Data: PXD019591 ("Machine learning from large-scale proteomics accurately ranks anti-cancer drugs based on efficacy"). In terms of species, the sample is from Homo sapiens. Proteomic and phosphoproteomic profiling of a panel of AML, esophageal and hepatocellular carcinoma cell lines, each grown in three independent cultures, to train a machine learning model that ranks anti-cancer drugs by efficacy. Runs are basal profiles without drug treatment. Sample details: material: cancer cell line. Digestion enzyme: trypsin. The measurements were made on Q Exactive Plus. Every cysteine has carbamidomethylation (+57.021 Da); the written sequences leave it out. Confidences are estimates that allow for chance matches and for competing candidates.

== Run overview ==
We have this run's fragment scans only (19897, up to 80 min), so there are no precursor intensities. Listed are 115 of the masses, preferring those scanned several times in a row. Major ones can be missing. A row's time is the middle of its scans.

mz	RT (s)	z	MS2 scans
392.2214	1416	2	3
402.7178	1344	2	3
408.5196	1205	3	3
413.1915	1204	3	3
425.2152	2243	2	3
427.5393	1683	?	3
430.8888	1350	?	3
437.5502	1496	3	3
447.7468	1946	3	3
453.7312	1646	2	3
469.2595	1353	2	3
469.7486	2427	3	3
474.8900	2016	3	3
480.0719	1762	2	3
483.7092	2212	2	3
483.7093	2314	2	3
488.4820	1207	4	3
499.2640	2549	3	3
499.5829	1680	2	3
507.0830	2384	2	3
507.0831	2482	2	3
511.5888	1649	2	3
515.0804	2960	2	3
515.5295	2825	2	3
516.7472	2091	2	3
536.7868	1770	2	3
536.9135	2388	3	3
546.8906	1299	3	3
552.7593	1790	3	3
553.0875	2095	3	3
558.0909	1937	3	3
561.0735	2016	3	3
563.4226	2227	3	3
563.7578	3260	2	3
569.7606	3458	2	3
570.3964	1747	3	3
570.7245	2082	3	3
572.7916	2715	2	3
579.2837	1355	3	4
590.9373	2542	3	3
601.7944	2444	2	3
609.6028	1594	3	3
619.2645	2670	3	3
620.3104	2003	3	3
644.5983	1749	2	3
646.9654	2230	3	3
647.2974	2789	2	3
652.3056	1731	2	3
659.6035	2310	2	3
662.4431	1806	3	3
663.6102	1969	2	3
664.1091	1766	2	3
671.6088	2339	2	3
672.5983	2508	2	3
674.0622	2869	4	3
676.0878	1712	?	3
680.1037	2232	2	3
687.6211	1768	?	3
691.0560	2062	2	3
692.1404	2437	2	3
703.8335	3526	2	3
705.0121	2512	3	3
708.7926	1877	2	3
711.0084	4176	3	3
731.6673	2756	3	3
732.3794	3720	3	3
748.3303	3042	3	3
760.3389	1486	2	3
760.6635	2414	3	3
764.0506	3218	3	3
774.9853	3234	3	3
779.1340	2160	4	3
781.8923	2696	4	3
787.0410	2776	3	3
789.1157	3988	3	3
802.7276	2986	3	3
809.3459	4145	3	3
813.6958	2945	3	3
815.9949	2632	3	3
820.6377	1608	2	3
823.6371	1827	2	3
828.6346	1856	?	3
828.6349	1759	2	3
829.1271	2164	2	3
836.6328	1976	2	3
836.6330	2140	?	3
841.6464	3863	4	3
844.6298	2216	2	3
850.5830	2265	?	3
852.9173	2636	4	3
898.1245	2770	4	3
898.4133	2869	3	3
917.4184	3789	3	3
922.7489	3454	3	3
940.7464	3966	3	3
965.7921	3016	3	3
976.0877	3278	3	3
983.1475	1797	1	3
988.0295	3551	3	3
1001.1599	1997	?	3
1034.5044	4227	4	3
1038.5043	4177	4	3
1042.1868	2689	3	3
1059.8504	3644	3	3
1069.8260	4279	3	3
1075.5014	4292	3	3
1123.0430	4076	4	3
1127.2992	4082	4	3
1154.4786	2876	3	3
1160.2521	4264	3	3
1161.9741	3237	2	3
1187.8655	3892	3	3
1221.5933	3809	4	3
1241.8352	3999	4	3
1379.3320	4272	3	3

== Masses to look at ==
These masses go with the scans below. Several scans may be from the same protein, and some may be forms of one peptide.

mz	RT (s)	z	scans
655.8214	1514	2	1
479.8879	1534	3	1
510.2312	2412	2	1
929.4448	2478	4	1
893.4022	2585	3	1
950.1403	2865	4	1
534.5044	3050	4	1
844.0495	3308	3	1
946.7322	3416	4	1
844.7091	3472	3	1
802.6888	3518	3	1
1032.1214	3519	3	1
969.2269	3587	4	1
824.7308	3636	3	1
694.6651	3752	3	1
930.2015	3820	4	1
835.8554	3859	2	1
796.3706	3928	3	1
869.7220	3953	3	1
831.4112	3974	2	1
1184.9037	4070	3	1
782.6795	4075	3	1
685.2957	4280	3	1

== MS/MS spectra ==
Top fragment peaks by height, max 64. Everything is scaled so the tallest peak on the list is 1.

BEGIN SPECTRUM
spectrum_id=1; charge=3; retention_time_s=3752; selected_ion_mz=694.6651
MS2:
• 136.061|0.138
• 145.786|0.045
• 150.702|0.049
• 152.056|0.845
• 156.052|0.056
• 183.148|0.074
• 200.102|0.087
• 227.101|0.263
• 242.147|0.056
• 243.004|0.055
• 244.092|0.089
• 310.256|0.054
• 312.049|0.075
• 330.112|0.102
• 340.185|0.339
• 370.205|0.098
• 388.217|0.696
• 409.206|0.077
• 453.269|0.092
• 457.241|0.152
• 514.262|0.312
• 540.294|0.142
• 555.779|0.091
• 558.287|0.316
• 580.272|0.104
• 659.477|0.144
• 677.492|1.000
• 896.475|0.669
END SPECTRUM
Fragment matches: y4 at 388.217; b3 at 340.185; b4 at 453.269; b5 at 540.294; b8 at 896.475; y4-H2O at 370.205; y5-H3PO4 at 457.241; y6-H3PO4 at 558.287; a2 at 183.148; internal AQ at 200.102; internal PE at 227.101; internal IQ at 242.147; internal QD at 244.092
Match: IPEISIQDMTAQVTS(ph)PSGK
Posterior probability: 85%

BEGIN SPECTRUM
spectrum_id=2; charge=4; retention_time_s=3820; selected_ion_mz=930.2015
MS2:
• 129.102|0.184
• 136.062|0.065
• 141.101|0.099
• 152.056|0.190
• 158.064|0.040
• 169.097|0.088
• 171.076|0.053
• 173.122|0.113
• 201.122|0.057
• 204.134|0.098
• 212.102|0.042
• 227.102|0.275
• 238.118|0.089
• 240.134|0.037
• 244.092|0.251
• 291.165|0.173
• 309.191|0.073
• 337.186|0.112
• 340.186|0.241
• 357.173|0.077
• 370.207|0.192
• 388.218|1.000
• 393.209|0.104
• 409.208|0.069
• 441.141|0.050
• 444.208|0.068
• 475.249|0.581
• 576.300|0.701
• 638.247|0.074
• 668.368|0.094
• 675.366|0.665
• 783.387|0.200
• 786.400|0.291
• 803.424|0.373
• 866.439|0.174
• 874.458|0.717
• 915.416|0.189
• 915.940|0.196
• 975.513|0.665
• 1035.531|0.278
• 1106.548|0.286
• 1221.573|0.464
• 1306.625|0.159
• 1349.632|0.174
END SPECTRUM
Fragment matches: y2 at 204.134; y3 at 291.165; y4 at 388.218; y5 at 475.249; y6 at 576.300; y7 at 675.366; y8 at 803.424; y9 at 874.458; y10 at 975.513; y11 at 1106.548; y12 at 1221.573; y13 at 1349.632; b2 at 169.097; b12(2+) at 638.247; b24(2+) at 1306.625; y1-H2O at 129.102; y4-H2O at 370.207; y8-NH3 at 786.400; y8-H2O(2+) at 393.209; b3-H2O at 238.118; b4-H2O at 337.186; b17-H3PO4(2+) at 866.439; a2 at 141.101; internal LS at 201.122; internal PE at 227.102; internal QD at 244.092; internal IPE at 340.186; internal IQD at 357.173; internal SIQD at 444.208
Match: APSVANVGS(ph)HCDLSLKIPEISIQDMTAQVTSPSGK
Posterior probability: 40%
Runners-up: APS(ph)VANVGSHCDLSLKIPEISIQDMTAQVTSPSGK (30%); APSVANVGSHCDLS(ph)LKIPEISIQDMTAQVTSPSGK (20%)

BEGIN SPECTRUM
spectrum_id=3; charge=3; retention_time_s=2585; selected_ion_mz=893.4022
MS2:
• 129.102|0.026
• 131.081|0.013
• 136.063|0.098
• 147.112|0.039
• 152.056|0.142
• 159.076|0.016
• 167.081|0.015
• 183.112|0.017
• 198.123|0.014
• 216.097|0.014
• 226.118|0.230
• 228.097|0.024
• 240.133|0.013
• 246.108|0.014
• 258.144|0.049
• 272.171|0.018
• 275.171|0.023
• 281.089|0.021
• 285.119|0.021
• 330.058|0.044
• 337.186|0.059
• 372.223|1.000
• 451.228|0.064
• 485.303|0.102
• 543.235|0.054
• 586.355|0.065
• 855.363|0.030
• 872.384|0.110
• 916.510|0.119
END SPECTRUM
Fragment matches: y1 at 147.112; y2 at 275.171; y3 at 372.223; y4 at 485.303; y5 at 586.355; y9 at 916.510; b2 at 281.089; y1-H2O at 129.102; y2-NH3 at 258.144; b2-H3PO4 at 183.112; b4-H3PO4 at 337.186; b5-H3PO4 at 451.228; b9-H3PO4 at 872.384; internal AS-CO at 131.081; internal AS at 159.076; internal PQ-CO at 198.123; internal SGA at 216.097; internal PQ at 226.118; internal ASS-H2O at 228.097; internal ASS at 246.108
Match: LS(ph)PGNSGNYSSGASSASASGSSVTIPQK
Posterior probability: 90%

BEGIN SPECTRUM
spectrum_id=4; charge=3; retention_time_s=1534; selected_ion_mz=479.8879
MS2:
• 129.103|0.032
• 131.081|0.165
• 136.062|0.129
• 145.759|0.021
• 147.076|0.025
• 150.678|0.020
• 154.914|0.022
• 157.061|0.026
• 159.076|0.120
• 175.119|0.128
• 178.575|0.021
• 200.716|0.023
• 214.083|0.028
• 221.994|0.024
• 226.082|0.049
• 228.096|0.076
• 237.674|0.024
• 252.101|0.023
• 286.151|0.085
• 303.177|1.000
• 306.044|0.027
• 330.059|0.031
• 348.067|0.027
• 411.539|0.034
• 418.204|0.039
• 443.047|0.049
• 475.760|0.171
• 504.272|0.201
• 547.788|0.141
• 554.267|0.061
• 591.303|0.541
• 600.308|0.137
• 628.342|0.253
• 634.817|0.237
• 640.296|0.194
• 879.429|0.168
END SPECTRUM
Fragment matches: y1 at 175.119; y2 at 303.177; y3 at 418.204; y5 at 628.342; y11(2+) at 640.296; b2 at 159.076; y2-NH3 at 286.151; y8-H3PO4(2+) at 475.760; y9-H3PO4(2+) at 504.272; y10-H3PO4(2+) at 547.788; y11-H3PO4(2+) at 591.303; y12-H3PO4(2+) at 634.817; b3-H2O at 228.096; a2 at 131.081
Match: ASSSGPRS(ph)PLDQR
Posterior probability: 99%

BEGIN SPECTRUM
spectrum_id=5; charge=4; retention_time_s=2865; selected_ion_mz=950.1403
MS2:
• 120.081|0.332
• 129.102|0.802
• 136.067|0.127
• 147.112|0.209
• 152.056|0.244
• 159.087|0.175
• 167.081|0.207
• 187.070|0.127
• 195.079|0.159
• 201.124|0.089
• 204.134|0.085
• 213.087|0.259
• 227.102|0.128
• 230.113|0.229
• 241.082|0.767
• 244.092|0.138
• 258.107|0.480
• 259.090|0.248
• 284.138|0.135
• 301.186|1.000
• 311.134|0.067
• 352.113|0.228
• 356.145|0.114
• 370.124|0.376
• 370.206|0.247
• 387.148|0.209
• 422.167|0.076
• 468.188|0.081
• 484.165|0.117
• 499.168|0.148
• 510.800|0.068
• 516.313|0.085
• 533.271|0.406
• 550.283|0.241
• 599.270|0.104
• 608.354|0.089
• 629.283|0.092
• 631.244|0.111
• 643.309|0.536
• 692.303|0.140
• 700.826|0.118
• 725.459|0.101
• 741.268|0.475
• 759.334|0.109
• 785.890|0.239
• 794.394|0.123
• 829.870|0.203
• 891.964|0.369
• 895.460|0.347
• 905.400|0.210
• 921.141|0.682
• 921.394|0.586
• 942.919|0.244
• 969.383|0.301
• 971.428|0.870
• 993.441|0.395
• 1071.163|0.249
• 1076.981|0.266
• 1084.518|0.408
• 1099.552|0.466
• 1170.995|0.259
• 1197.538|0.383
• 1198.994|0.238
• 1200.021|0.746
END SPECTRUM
Fragment matches: y1 at 147.112; y2 at 204.134; y3 at 301.186; y4 at 468.188; y5 at 631.244; y6 at 759.334; y8 at 993.441; y10 at 1197.538; y10(2+) at 599.270; y12(2+) at 692.303; b2 at 258.107; b3 at 387.148; y1-H2O at 129.102; y4-H3PO4 at 370.206; y5-H3PO4 at 533.271; y8-H3PO4 at 895.460; y10-H3PO4 at 1099.552; y10-H3PO4(2+) at 550.283; y12-H3PO4(2+) at 643.309; y13-H3PO4(2+) at 700.826; y15-H3PO4(2+) at 829.870; y17-H3PO4(2+) at 942.919; y18-H3PO4(2+) at 971.428; y23-H3PO4(2+) at 1200.021; b2-NH3 at 241.082; b3-NH3 at 370.124; b4-NH3 at 499.168; b6-H2O at 741.268; b8-H2O at 969.383; b22-H2O(2+) at 1198.994; a2 at 230.113; internal GE at 187.070; internal PE at 227.102; internal QD at 244.092; internal EE at 259.090; internal PEE at 356.145; immonium F at 120.081
Match: QEEEQDLDGEKGPSSEGPEEEDGEGFSFKYS(ph)PGK
Posterior probability: 90%

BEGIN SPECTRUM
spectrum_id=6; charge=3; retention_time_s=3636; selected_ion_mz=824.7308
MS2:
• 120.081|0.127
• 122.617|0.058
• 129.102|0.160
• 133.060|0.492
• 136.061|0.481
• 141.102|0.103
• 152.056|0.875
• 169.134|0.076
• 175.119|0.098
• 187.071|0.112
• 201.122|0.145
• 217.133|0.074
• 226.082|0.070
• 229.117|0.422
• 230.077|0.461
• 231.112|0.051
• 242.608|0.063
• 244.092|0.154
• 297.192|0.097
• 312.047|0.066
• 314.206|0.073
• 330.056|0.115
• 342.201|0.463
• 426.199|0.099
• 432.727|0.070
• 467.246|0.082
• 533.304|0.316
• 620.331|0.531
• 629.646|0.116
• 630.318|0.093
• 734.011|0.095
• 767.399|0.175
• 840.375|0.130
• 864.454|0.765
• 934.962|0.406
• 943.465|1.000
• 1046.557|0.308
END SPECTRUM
Fragment matches: y1 at 175.119; y5 at 533.304; y6 at 620.331; y7 at 767.399; y8 at 864.454; y8(2+) at 432.727; b2 at 229.117; b3 at 342.201; y9-H3PO4(2+) at 467.246; y10-H3PO4 at 1046.557; y18-H3PO4(2+) at 943.465; a2 at 201.122; a3 at 314.206; internal EN-H2O at 226.082; internal EN at 244.092; internal PAK at 297.192; immonium F at 120.081
Match: IDIFPAKQENGDLS(ph)PFSGTSLR
Posterior probability: 90%

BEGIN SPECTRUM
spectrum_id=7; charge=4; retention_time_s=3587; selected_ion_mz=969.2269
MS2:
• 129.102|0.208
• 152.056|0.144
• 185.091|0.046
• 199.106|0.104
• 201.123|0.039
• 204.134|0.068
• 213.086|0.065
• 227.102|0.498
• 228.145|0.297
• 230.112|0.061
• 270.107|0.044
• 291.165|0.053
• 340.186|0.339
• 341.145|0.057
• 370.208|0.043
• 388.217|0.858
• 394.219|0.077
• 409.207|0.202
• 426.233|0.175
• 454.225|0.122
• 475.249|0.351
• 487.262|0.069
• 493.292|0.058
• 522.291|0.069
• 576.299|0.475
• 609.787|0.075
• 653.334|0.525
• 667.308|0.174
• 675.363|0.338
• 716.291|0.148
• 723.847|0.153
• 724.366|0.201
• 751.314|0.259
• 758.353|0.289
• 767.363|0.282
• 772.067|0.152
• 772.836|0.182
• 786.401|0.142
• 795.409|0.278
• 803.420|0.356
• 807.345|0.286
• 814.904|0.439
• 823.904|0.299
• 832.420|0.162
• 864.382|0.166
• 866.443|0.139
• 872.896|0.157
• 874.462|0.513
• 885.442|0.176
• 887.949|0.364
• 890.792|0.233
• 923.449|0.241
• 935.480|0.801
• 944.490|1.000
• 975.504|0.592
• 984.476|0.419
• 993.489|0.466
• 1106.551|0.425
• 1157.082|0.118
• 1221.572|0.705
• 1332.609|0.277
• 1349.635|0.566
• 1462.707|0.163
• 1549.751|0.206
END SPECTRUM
Fragment matches: y2 at 204.134; y3 at 291.165; y4 at 388.217; y5 at 475.249; y6 at 576.299; y7 at 675.363; y8 at 803.420; y9 at 874.462; y10 at 975.504; y11 at 1106.551; y12 at 1221.572; y13 at 1349.635; y14 at 1462.707; y15 at 1549.751; b2 at 228.145; b13(2+) at 716.291; b14(2+) at 772.836; b16(2+) at 872.896; b18(2+) at 993.489; b25(3+) at 923.449; y1-H2O at 129.102; y4-H2O at 370.208; y8-NH3 at 786.401; y13-NH3 at 1332.609; y22-NH3(2+) at 1157.082; b4-H3PO4 at 394.219; b5-H3PO4 at 493.292; b12-H3PO4(2+) at 609.787; b13-H3PO4(2+) at 667.308; b14-H3PO4(2+) at 723.847; b15-H3PO4(2+) at 767.363; b15-H2O(2+) at 807.345; b16-H3PO4(2+) at 823.904; b16-NH3(2+) at 864.382; b17-H3PO4(2+) at 887.949; b18-H3PO4(2+) at 944.490; b18-H2O(2+) at 984.476; internal SP at 185.091; internal PE-CO at 199.106; internal LS at 201.123; internal PE at 227.102; internal IPE at 340.186
Match: RAPS(ph)VANVGSHCDLSLKIPEISIQDMTAQVTSPSGK
Posterior probability: 85%
Runners-up: RAPSVANVGS(ph)HCDLSLKIPEISIQDMTAQVTSPSGK (10%)

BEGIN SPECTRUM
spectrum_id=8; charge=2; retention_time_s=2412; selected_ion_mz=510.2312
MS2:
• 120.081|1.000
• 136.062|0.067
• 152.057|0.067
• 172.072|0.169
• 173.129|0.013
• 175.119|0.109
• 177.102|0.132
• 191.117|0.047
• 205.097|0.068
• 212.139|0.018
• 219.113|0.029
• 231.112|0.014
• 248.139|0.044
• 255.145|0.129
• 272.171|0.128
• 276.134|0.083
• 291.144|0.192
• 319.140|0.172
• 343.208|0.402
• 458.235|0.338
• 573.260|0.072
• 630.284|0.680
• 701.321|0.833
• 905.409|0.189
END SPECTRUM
Fragment matches: y1 at 175.119; y2 at 272.171; y3 at 343.208; y2-NH3 at 255.145; a2 at 173.129
Match: SIS(ph)DPPAPR
Posterior probability: 50%
Runners-up: S(ph)ISDPPAPR (40%)

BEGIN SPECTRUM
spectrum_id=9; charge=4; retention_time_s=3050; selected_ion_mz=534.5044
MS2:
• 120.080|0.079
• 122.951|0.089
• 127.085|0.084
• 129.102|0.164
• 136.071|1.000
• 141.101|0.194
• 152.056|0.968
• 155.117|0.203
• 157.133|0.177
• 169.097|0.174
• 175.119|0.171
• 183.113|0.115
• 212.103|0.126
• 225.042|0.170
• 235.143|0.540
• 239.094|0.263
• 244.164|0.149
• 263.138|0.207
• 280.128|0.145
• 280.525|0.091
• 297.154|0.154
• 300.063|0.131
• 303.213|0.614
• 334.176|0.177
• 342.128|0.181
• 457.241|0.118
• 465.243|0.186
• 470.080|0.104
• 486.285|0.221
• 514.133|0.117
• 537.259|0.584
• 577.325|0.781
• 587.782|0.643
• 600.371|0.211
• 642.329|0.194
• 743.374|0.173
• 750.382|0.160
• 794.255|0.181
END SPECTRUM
Fragment matches: y1 at 175.119; y2 at 303.213; y5 at 642.329; y6 at 743.374; y8(2+) at 457.241; y9(2+) at 537.259; y10(2+) at 587.782; b2-H3PO4 at 183.113; b3-H3PO4 at 297.154; b5-H3PO4 at 465.243; b8-H3PO4 at 750.382
Match: S(ph)LNPALDGLTCGLTSHDKR
Posterior probability: 99%

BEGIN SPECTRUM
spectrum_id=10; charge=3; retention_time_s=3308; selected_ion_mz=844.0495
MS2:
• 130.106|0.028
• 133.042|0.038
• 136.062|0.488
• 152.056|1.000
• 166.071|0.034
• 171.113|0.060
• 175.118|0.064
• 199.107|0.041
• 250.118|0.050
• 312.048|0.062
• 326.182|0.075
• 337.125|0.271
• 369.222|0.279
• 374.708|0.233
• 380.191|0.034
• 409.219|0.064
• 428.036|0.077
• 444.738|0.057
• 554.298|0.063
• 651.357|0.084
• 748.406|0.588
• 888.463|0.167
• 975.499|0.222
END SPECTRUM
Fragment matches: y1 at 175.118; y3 at 369.222; y5 at 554.298; y6 at 651.357; y6(2+) at 326.182; y7 at 748.406; y7(2+) at 374.708; b2 at 199.107; y8-H3PO4(2+) at 409.219; y9-H3PO4 at 888.463; y9-H3PO4(2+) at 444.738; y10-H3PO4 at 975.499; a2 at 171.113; internal PPNA at 380.191; immonium C(cam) at 133.042
Match: TPPDTTFPEPTCLSAS(ph)PPNAPPR
Posterior probability: 90%

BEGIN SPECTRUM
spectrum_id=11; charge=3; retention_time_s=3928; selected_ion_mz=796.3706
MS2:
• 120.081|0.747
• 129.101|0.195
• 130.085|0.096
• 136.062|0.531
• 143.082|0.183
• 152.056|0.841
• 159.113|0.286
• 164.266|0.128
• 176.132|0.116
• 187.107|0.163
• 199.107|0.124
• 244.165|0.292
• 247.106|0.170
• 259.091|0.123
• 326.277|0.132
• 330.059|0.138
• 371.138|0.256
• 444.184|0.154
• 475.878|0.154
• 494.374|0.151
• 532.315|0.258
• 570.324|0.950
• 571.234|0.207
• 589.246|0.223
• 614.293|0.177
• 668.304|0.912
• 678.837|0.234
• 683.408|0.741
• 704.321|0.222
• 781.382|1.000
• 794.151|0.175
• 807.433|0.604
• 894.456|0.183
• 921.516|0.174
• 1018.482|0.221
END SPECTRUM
Fragment matches: y2 at 244.165; y6 at 668.304; y7 at 781.382; y8 at 894.456; b2 at 143.082; b6 at 589.246; y1-H2O at 129.101; y1-NH3 at 130.085; y6-H3PO4 at 570.324; y7-H3PO4 at 683.408; b6-H2O at 571.234; internal SV-CO at 159.113; internal SV at 187.107; internal PT at 199.107; internal EE at 259.091; immonium F at 120.081
Match: AATSEEPTGFSVDSNLLGSLS(ph)PK
Posterior probability: 75%
Runners-up: AATSEEPTGFSVDSNLLGS(ph)LSPK (15%)

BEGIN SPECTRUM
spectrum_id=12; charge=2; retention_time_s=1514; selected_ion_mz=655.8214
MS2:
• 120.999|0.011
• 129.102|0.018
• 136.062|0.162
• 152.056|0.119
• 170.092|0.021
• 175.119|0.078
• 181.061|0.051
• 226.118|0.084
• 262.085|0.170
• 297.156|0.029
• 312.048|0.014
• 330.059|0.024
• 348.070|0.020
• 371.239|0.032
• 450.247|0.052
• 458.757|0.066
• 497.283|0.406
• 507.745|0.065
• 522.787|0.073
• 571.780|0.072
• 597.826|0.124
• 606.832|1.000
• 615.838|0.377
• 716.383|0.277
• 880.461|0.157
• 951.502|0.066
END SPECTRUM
Fragment matches: y1 at 175.119; y4 at 497.283; y8(2+) at 507.745; y10(2+) at 571.780; b3 at 226.118; b4 at 297.156; y8-H3PO4(2+) at 458.757; y10-H3PO4(2+) at 522.787; b8-H3PO4 at 716.383; p-H3PO4(2+) at 606.832
Match: APGAPPRS(ph)PPQR
Posterior probability: 90%

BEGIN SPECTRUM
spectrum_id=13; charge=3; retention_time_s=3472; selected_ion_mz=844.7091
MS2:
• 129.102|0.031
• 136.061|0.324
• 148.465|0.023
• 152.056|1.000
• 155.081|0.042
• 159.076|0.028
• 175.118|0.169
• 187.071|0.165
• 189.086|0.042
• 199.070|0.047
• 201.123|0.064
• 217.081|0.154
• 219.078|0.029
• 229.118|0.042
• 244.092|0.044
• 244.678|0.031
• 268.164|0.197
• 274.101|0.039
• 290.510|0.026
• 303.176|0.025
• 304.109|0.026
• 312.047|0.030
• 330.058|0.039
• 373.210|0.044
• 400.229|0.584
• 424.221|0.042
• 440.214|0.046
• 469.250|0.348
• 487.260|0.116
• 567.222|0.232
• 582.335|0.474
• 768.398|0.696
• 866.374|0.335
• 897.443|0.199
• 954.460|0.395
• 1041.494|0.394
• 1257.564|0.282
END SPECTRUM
Fragment matches: y1 at 175.118; y2 at 303.176; y3 at 400.229; y4 at 567.222; y7 at 866.374; b4 at 373.210; y4-H3PO4 at 469.250; y5-H3PO4 at 582.335; y7-H3PO4 at 768.398; y8-H3PO4 at 897.443; y9-H3PO4 at 954.460; y10-H3PO4 at 1041.494; y12-H3PO4 at 1257.564; b2-H2O at 155.081; b3-H2O at 268.164; internal GE-CO at 159.076; internal GE at 187.071; internal ST at 189.086; internal SE-H2O at 199.070; internal LS at 201.123; internal SE at 217.081; internal MS at 219.078; internal LD at 229.118; internal GEG at 244.092; internal ESG at 274.101
Match: ATLSSTSGLDLMSESGEGEIS(ph)PQR
Posterior probability: 90%

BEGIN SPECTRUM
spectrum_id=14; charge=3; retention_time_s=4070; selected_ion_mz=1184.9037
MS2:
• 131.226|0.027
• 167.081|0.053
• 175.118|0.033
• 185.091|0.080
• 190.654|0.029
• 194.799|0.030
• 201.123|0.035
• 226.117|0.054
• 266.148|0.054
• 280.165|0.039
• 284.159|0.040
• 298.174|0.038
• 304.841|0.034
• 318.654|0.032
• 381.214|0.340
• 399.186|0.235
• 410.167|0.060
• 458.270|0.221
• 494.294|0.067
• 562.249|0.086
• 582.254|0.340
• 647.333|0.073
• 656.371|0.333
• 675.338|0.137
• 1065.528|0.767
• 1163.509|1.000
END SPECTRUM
Fragment matches: y1 at 175.118; y4 at 458.270; y5(2+) at 280.165; y6 at 656.371; y10 at 1163.509; y10(2+) at 582.254; b2 at 201.123; y10-H3PO4 at 1065.528; internal PS-H2O at 167.081; internal PS at 185.091; internal PQ at 226.117; internal PSV-H2O at 266.148; internal PSV at 284.159; internal PSL at 298.174; internal PSVD at 399.186; internal PSVDY at 562.249
Match: SLGGSSLTETEAAPSLTLPSVDYIPQDS(ph)PTPSVR
Posterior probability: 60%

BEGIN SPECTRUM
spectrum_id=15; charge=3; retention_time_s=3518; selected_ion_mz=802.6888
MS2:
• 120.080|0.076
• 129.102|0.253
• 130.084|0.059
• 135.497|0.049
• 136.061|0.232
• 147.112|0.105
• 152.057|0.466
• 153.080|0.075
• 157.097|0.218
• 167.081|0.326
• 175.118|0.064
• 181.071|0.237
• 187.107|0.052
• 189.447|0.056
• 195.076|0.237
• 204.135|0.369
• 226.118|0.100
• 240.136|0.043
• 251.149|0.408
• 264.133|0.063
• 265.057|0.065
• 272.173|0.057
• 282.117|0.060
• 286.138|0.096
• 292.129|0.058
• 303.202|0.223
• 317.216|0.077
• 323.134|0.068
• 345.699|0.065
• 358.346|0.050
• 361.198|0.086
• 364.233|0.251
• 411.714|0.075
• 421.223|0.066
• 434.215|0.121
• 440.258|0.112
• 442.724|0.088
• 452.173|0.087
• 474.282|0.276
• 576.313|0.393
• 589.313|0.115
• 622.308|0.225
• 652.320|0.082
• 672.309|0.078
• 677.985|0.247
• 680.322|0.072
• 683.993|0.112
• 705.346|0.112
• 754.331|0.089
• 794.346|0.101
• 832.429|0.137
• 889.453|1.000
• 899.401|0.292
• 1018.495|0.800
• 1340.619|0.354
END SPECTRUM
Fragment matches: y1 at 175.118; y2 at 361.198; y3 at 474.282; y4 at 589.313; y7 at 832.429; y8 at 889.453; y9 at 1018.495; y11(2+) at 622.308; y13(2+) at 754.331; b2 at 251.149; b3 at 364.233; b7 at 899.401; y13-H3PO4(2+) at 705.346; b5-H3PO4 at 576.313; internal SV at 187.107; internal PQ at 226.118; internal PS(ph) at 265.057
Match: LHLET(ph)PQPS(ph)PQEGGSVDIWR
Posterior probability: 99%

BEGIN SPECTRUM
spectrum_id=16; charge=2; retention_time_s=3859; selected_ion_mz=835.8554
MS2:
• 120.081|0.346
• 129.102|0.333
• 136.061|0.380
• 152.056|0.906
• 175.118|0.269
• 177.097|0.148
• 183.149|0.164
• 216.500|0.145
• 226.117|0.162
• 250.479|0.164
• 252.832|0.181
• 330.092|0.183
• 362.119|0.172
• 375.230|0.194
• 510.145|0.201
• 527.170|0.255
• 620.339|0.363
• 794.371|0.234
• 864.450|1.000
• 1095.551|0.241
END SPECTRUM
Compared with scan 6, the neutral mass is about 801.47 Da lighter. Shared peaks include scan 6's y1, y6 and y8.
Fragment matches: y1 at 175.118; y3 at 375.230; y6 at 620.339; y8 at 864.450; b5 at 527.170; b5-NH3 at 510.145; immonium F at 120.081
Match: (pyro)-QENGDLS(ph)PFSGTSLR
Posterior probability: 90%

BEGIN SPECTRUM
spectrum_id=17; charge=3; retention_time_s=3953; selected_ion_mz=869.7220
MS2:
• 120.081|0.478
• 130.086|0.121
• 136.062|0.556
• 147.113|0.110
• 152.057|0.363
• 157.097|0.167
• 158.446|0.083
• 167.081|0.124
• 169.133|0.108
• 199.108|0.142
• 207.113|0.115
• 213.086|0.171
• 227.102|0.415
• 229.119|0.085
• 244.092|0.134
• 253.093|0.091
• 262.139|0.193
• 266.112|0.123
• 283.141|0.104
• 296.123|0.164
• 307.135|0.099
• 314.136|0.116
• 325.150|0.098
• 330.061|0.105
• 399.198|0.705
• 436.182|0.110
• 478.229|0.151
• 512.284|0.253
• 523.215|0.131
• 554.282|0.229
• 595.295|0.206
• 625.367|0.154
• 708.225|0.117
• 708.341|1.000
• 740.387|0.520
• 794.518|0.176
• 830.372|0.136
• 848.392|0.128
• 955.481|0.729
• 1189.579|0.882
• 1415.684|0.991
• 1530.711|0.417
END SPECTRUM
Fragment matches: y1 at 147.113; y2 at 262.139; y3 at 399.198; y4 at 512.284; y5 at 625.367; y6 at 740.387; y8 at 955.481; y10 at 1189.579; y10(2+) at 595.295; y12 at 1415.684; y12(2+) at 708.341; y13 at 1530.711; y1-NH3 at 130.086; b3-H2O at 266.112; internal PE-CO at 199.108; internal PD at 213.086; internal PE at 227.102; internal DL at 229.119; internal QD at 244.092; internal HD at 253.093; internal PES-H2O at 296.123; internal PES at 314.136; internal PDLID at 554.282; immonium F at 120.081
Match: EGPSTS(ph)PDLIDPESFSQDILHDK
Posterior probability: 65%
Runners-up: EGPS(ph)TSPDLIDPESFSQDILHDK (15%); EGPST(ph)SPDLIDPESFSQDILHDK (10%)

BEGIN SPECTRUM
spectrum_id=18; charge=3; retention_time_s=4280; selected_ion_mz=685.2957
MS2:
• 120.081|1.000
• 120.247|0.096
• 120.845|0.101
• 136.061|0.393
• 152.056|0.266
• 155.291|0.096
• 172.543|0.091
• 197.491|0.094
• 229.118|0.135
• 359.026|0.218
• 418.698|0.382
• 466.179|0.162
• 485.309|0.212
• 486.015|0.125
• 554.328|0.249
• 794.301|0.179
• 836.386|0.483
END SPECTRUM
Fragment matches: y4 at 485.309; y7 at 836.386; y7(2+) at 418.698; y5-H3PO4 at 554.328; internal VE at 229.118; immonium F at 120.081
Match: CS(ph)PTVAFVEFPSS(ph)PQLK
Posterior probability: 45%
Runners-up: CSPT(ph)VAFVEFPSS(ph)PQLK (10%)

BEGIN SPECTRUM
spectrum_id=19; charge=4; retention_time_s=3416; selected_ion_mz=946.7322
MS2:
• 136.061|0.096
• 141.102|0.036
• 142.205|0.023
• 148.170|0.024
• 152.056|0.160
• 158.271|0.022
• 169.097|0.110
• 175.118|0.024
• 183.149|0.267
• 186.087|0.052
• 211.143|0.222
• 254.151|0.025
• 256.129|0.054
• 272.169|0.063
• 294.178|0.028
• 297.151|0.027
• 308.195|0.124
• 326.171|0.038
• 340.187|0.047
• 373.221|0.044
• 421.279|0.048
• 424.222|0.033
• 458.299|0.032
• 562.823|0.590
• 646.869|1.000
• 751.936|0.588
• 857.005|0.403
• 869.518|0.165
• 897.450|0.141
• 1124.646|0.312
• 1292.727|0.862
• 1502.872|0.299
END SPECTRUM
Fragment matches: y4 at 458.299; y8 at 869.518; y11 at 1124.646; y11(2+) at 562.823; y13 at 1292.727; y13(2+) at 646.869; y15 at 1502.872; y15(2+) at 751.936; y17(2+) at 857.005; internal PA-CO at 141.102; internal PA at 169.097; internal PL-CO at 183.149; internal GQ at 186.087; internal PL at 211.143; internal GPV at 254.151; internal PSA at 256.129; internal PIP at 308.195; internal PLD at 326.171; internal LEP at 340.187; internal PIPI at 421.279; internal PAPAS at 424.222
Match: GSNPLDGRDS(ph)PSAGGPVGQLEPIPIPAPASPGTRPTLK
Posterior probability: 45%
Runners-up: GS(ph)NPLDGRDSPSAGGPVGQLEPIPIPAPASPGTRPTLK (10%); GSNPLDGRDSPS(ph)AGGPVGQLEPIPIPAPASPGTRPTLK (5%)

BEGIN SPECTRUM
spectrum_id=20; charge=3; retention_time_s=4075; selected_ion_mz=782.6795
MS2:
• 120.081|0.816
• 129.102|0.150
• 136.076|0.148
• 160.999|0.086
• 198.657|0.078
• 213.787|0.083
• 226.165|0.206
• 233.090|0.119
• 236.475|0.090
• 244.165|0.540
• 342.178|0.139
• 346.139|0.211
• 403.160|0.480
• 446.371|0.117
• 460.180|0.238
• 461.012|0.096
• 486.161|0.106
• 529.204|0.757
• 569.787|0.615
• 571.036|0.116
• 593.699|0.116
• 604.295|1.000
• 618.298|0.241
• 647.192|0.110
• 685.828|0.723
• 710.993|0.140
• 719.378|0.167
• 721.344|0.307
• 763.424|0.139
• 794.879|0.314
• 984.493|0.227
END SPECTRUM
Fragment matches: y2 at 244.165; y7 at 719.378; y10 at 984.493; y12(2+) at 569.787; b3 at 346.139; b4 at 403.160; b5 at 460.180; y1-H2O at 129.102; y13-H3PO4(2+) at 604.295; y14-H3PO4(2+) at 685.828; y15-H3PO4(2+) at 721.344; y16-H3PO4(2+) at 794.879; b6-H2O at 529.204; immonium F at 120.081; immonium Y at 136.076
Match: (pyro)-QSFGGSLFAYS(ph)PGGAHGMLSSPK
Posterior probability: 99%

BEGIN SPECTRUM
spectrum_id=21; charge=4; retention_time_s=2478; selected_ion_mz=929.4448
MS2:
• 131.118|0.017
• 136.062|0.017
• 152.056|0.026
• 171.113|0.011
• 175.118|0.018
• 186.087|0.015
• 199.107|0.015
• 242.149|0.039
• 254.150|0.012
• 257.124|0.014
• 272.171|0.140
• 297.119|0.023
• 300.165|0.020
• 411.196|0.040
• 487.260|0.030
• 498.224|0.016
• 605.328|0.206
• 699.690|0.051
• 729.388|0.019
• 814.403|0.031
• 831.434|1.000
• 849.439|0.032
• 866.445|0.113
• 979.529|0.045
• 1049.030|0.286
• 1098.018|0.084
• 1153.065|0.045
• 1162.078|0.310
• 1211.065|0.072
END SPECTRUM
Fragment matches: y1 at 175.118; y4 at 487.260; y6 at 729.388; y7 at 866.445; y8 at 979.529; y19(2+) at 1098.018; y21(2+) at 1211.065; b2 at 242.149; y19-H3PO4(2+) at 1049.030; y21-H3PO4(2+) at 1162.078; internal GAG at 186.087; internal QGA at 257.124; internal PQGQ at 411.196
Match: LQQGAGLESPQGQPEPGAAS(ph)PQRQQDLHLESPQR
Posterior probability: 60%

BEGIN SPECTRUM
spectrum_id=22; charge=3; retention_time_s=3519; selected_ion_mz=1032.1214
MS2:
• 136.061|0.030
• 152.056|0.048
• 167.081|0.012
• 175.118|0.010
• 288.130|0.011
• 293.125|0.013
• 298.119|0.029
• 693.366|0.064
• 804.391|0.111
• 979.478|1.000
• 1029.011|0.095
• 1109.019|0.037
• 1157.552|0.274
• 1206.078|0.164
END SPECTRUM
Fragment matches: y1 at 175.118; y7 at 693.366; y19(2+) at 979.478; y20(2+) at 1029.011; y21(2+) at 1109.019; y22(2+) at 1157.552; y23(2+) at 1206.078; b2-H2O at 298.119; a2 at 288.130
Match: EWGSGS(ph)PPCVPGPQEGLRPMSDSVGGAFR
Posterior probability: 65%
Runners-up: EWGS(ph)GSPPCVPGPQEGLRPMSDSVGGAFR (25%)

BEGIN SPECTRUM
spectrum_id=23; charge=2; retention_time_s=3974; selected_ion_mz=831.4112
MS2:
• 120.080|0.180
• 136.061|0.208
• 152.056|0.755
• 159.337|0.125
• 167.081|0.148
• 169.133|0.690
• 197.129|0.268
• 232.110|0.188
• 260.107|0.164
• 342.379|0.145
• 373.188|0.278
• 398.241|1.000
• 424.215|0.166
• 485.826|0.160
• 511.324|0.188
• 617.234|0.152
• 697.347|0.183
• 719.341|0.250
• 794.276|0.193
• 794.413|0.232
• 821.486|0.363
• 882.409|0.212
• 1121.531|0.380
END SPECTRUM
Fragment matches: y4 at 398.241; y5 at 511.324; y8 at 821.486; b2 at 260.107; b3 at 373.188; a2 at 232.110
Match: QMLMGLS(ph)PNVLPGPK
Posterior probability: 90%

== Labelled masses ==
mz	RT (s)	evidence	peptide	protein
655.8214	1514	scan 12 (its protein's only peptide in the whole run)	APGAPPRS(ph)PPQR	NHERF2 (rests on one peptide)
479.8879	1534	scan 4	ASSSGPRS(ph)PLDQR	CHD1
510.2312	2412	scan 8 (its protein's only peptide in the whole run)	SIS(ph)DPPAPR (site uncertain)	GNAS (rests on one peptide)
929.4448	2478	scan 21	LQQGAGLESPQGQPEPGAAS(ph)PQRQQDLHLESPQR (uncertain)	CCDC86, if the peptide is right
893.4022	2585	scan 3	LS(ph)PGNSGNYSSGASSASASGSSVTIPQK	AFF4
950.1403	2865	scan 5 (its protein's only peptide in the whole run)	QEEEQDLDGEKGPSSEGPEEEDGEGFSFKYS(ph)PGK	MXRA7 (rests on one peptide)
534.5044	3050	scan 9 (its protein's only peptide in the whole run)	S(ph)LNPALDGLTCGLTSHDKR	WDR47 (rests on one peptide)
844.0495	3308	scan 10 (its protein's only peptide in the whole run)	TPPDTTFPEPTCLSAS(ph)PPNAPPR	ARHGAP10 (rests on one peptide)
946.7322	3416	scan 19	GSNPLDGRDS(ph)PSAGGPVGQLEPIPIPAPASPGTRPTLK (only a guess)	ARHGEF17, if the peptide is right
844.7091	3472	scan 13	ATLSSTSGLDLMSESGEGEIS(ph)PQR	LMO7
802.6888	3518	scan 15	LHLET(ph)PQPS(ph)PQEGGSVDIWR	CDC42EP2
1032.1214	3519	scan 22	EWGSGS(ph)PPCVPGPQEGLRPMSDSVGGAFR (site uncertain)	ARHGEF17
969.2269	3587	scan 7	RAPS(ph)VANVGSHCDLSLKIPEISIQDMTAQVTSPSGK (site uncertain)	FLNA
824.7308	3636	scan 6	IDIFPAKQENGDLS(ph)PFSGTSLR	PLCG1
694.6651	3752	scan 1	IPEISIQDMTAQVTS(ph)PSGK	FLNA
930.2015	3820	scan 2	APSVANVGS(ph)HCDLSLKIPEISIQDMTAQVTSPSGK (site uncertain)	FLNA
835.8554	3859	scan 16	(pyro)-QENGDLS(ph)PFSGTSLR	PLCG1
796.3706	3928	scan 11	AATSEEPTGFSVDSNLLGSLS(ph)PK (site uncertain)	ARHGEF17
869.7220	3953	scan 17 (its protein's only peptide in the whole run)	EGPSTS(ph)PDLIDPESFSQDILHDK (site uncertain)	MAGEA11 (rests on one peptide)
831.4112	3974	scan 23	QMLMGLS(ph)PNVLPGPK	DACH1
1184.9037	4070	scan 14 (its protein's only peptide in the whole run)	SLGGSSLTETEAAPSLTLPSVDYIPQDS(ph)PTPSVR (uncertain)	C6orf132, if the peptide is right (rests on one peptide)
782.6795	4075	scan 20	(pyro)-QSFGGSLFAYS(ph)PGGAHGMLSSPK	ARID3A
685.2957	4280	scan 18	CS(ph)PTVAFVEFPSS(ph)PQLK (only a guess)	LIMCH1, if the peptide is right

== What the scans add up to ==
- Scans 1, 2 and 7: 3 peptides of Filamin-A (FLNA, P21333). These scans cover residues 2149-2184 of its 2647 residues.
- Scans 6 and 16: 2 peptides of Isoform 2 of 1-phosphatidylinositol 4,5-bisphosphate phosphodiesterase gamma-1 (PLCG1, P19174-2). These scans cover residues 1209-1230 of its 1291 residues.
- Scans 11 and 22: 2 peptides of Rho guanine nucleotide exchange factor 17 (ARHGEF17, Q96PE2). These scans cover residues 343-371 and 744-766 of its 2063 residues. Scan 19 may belong here too.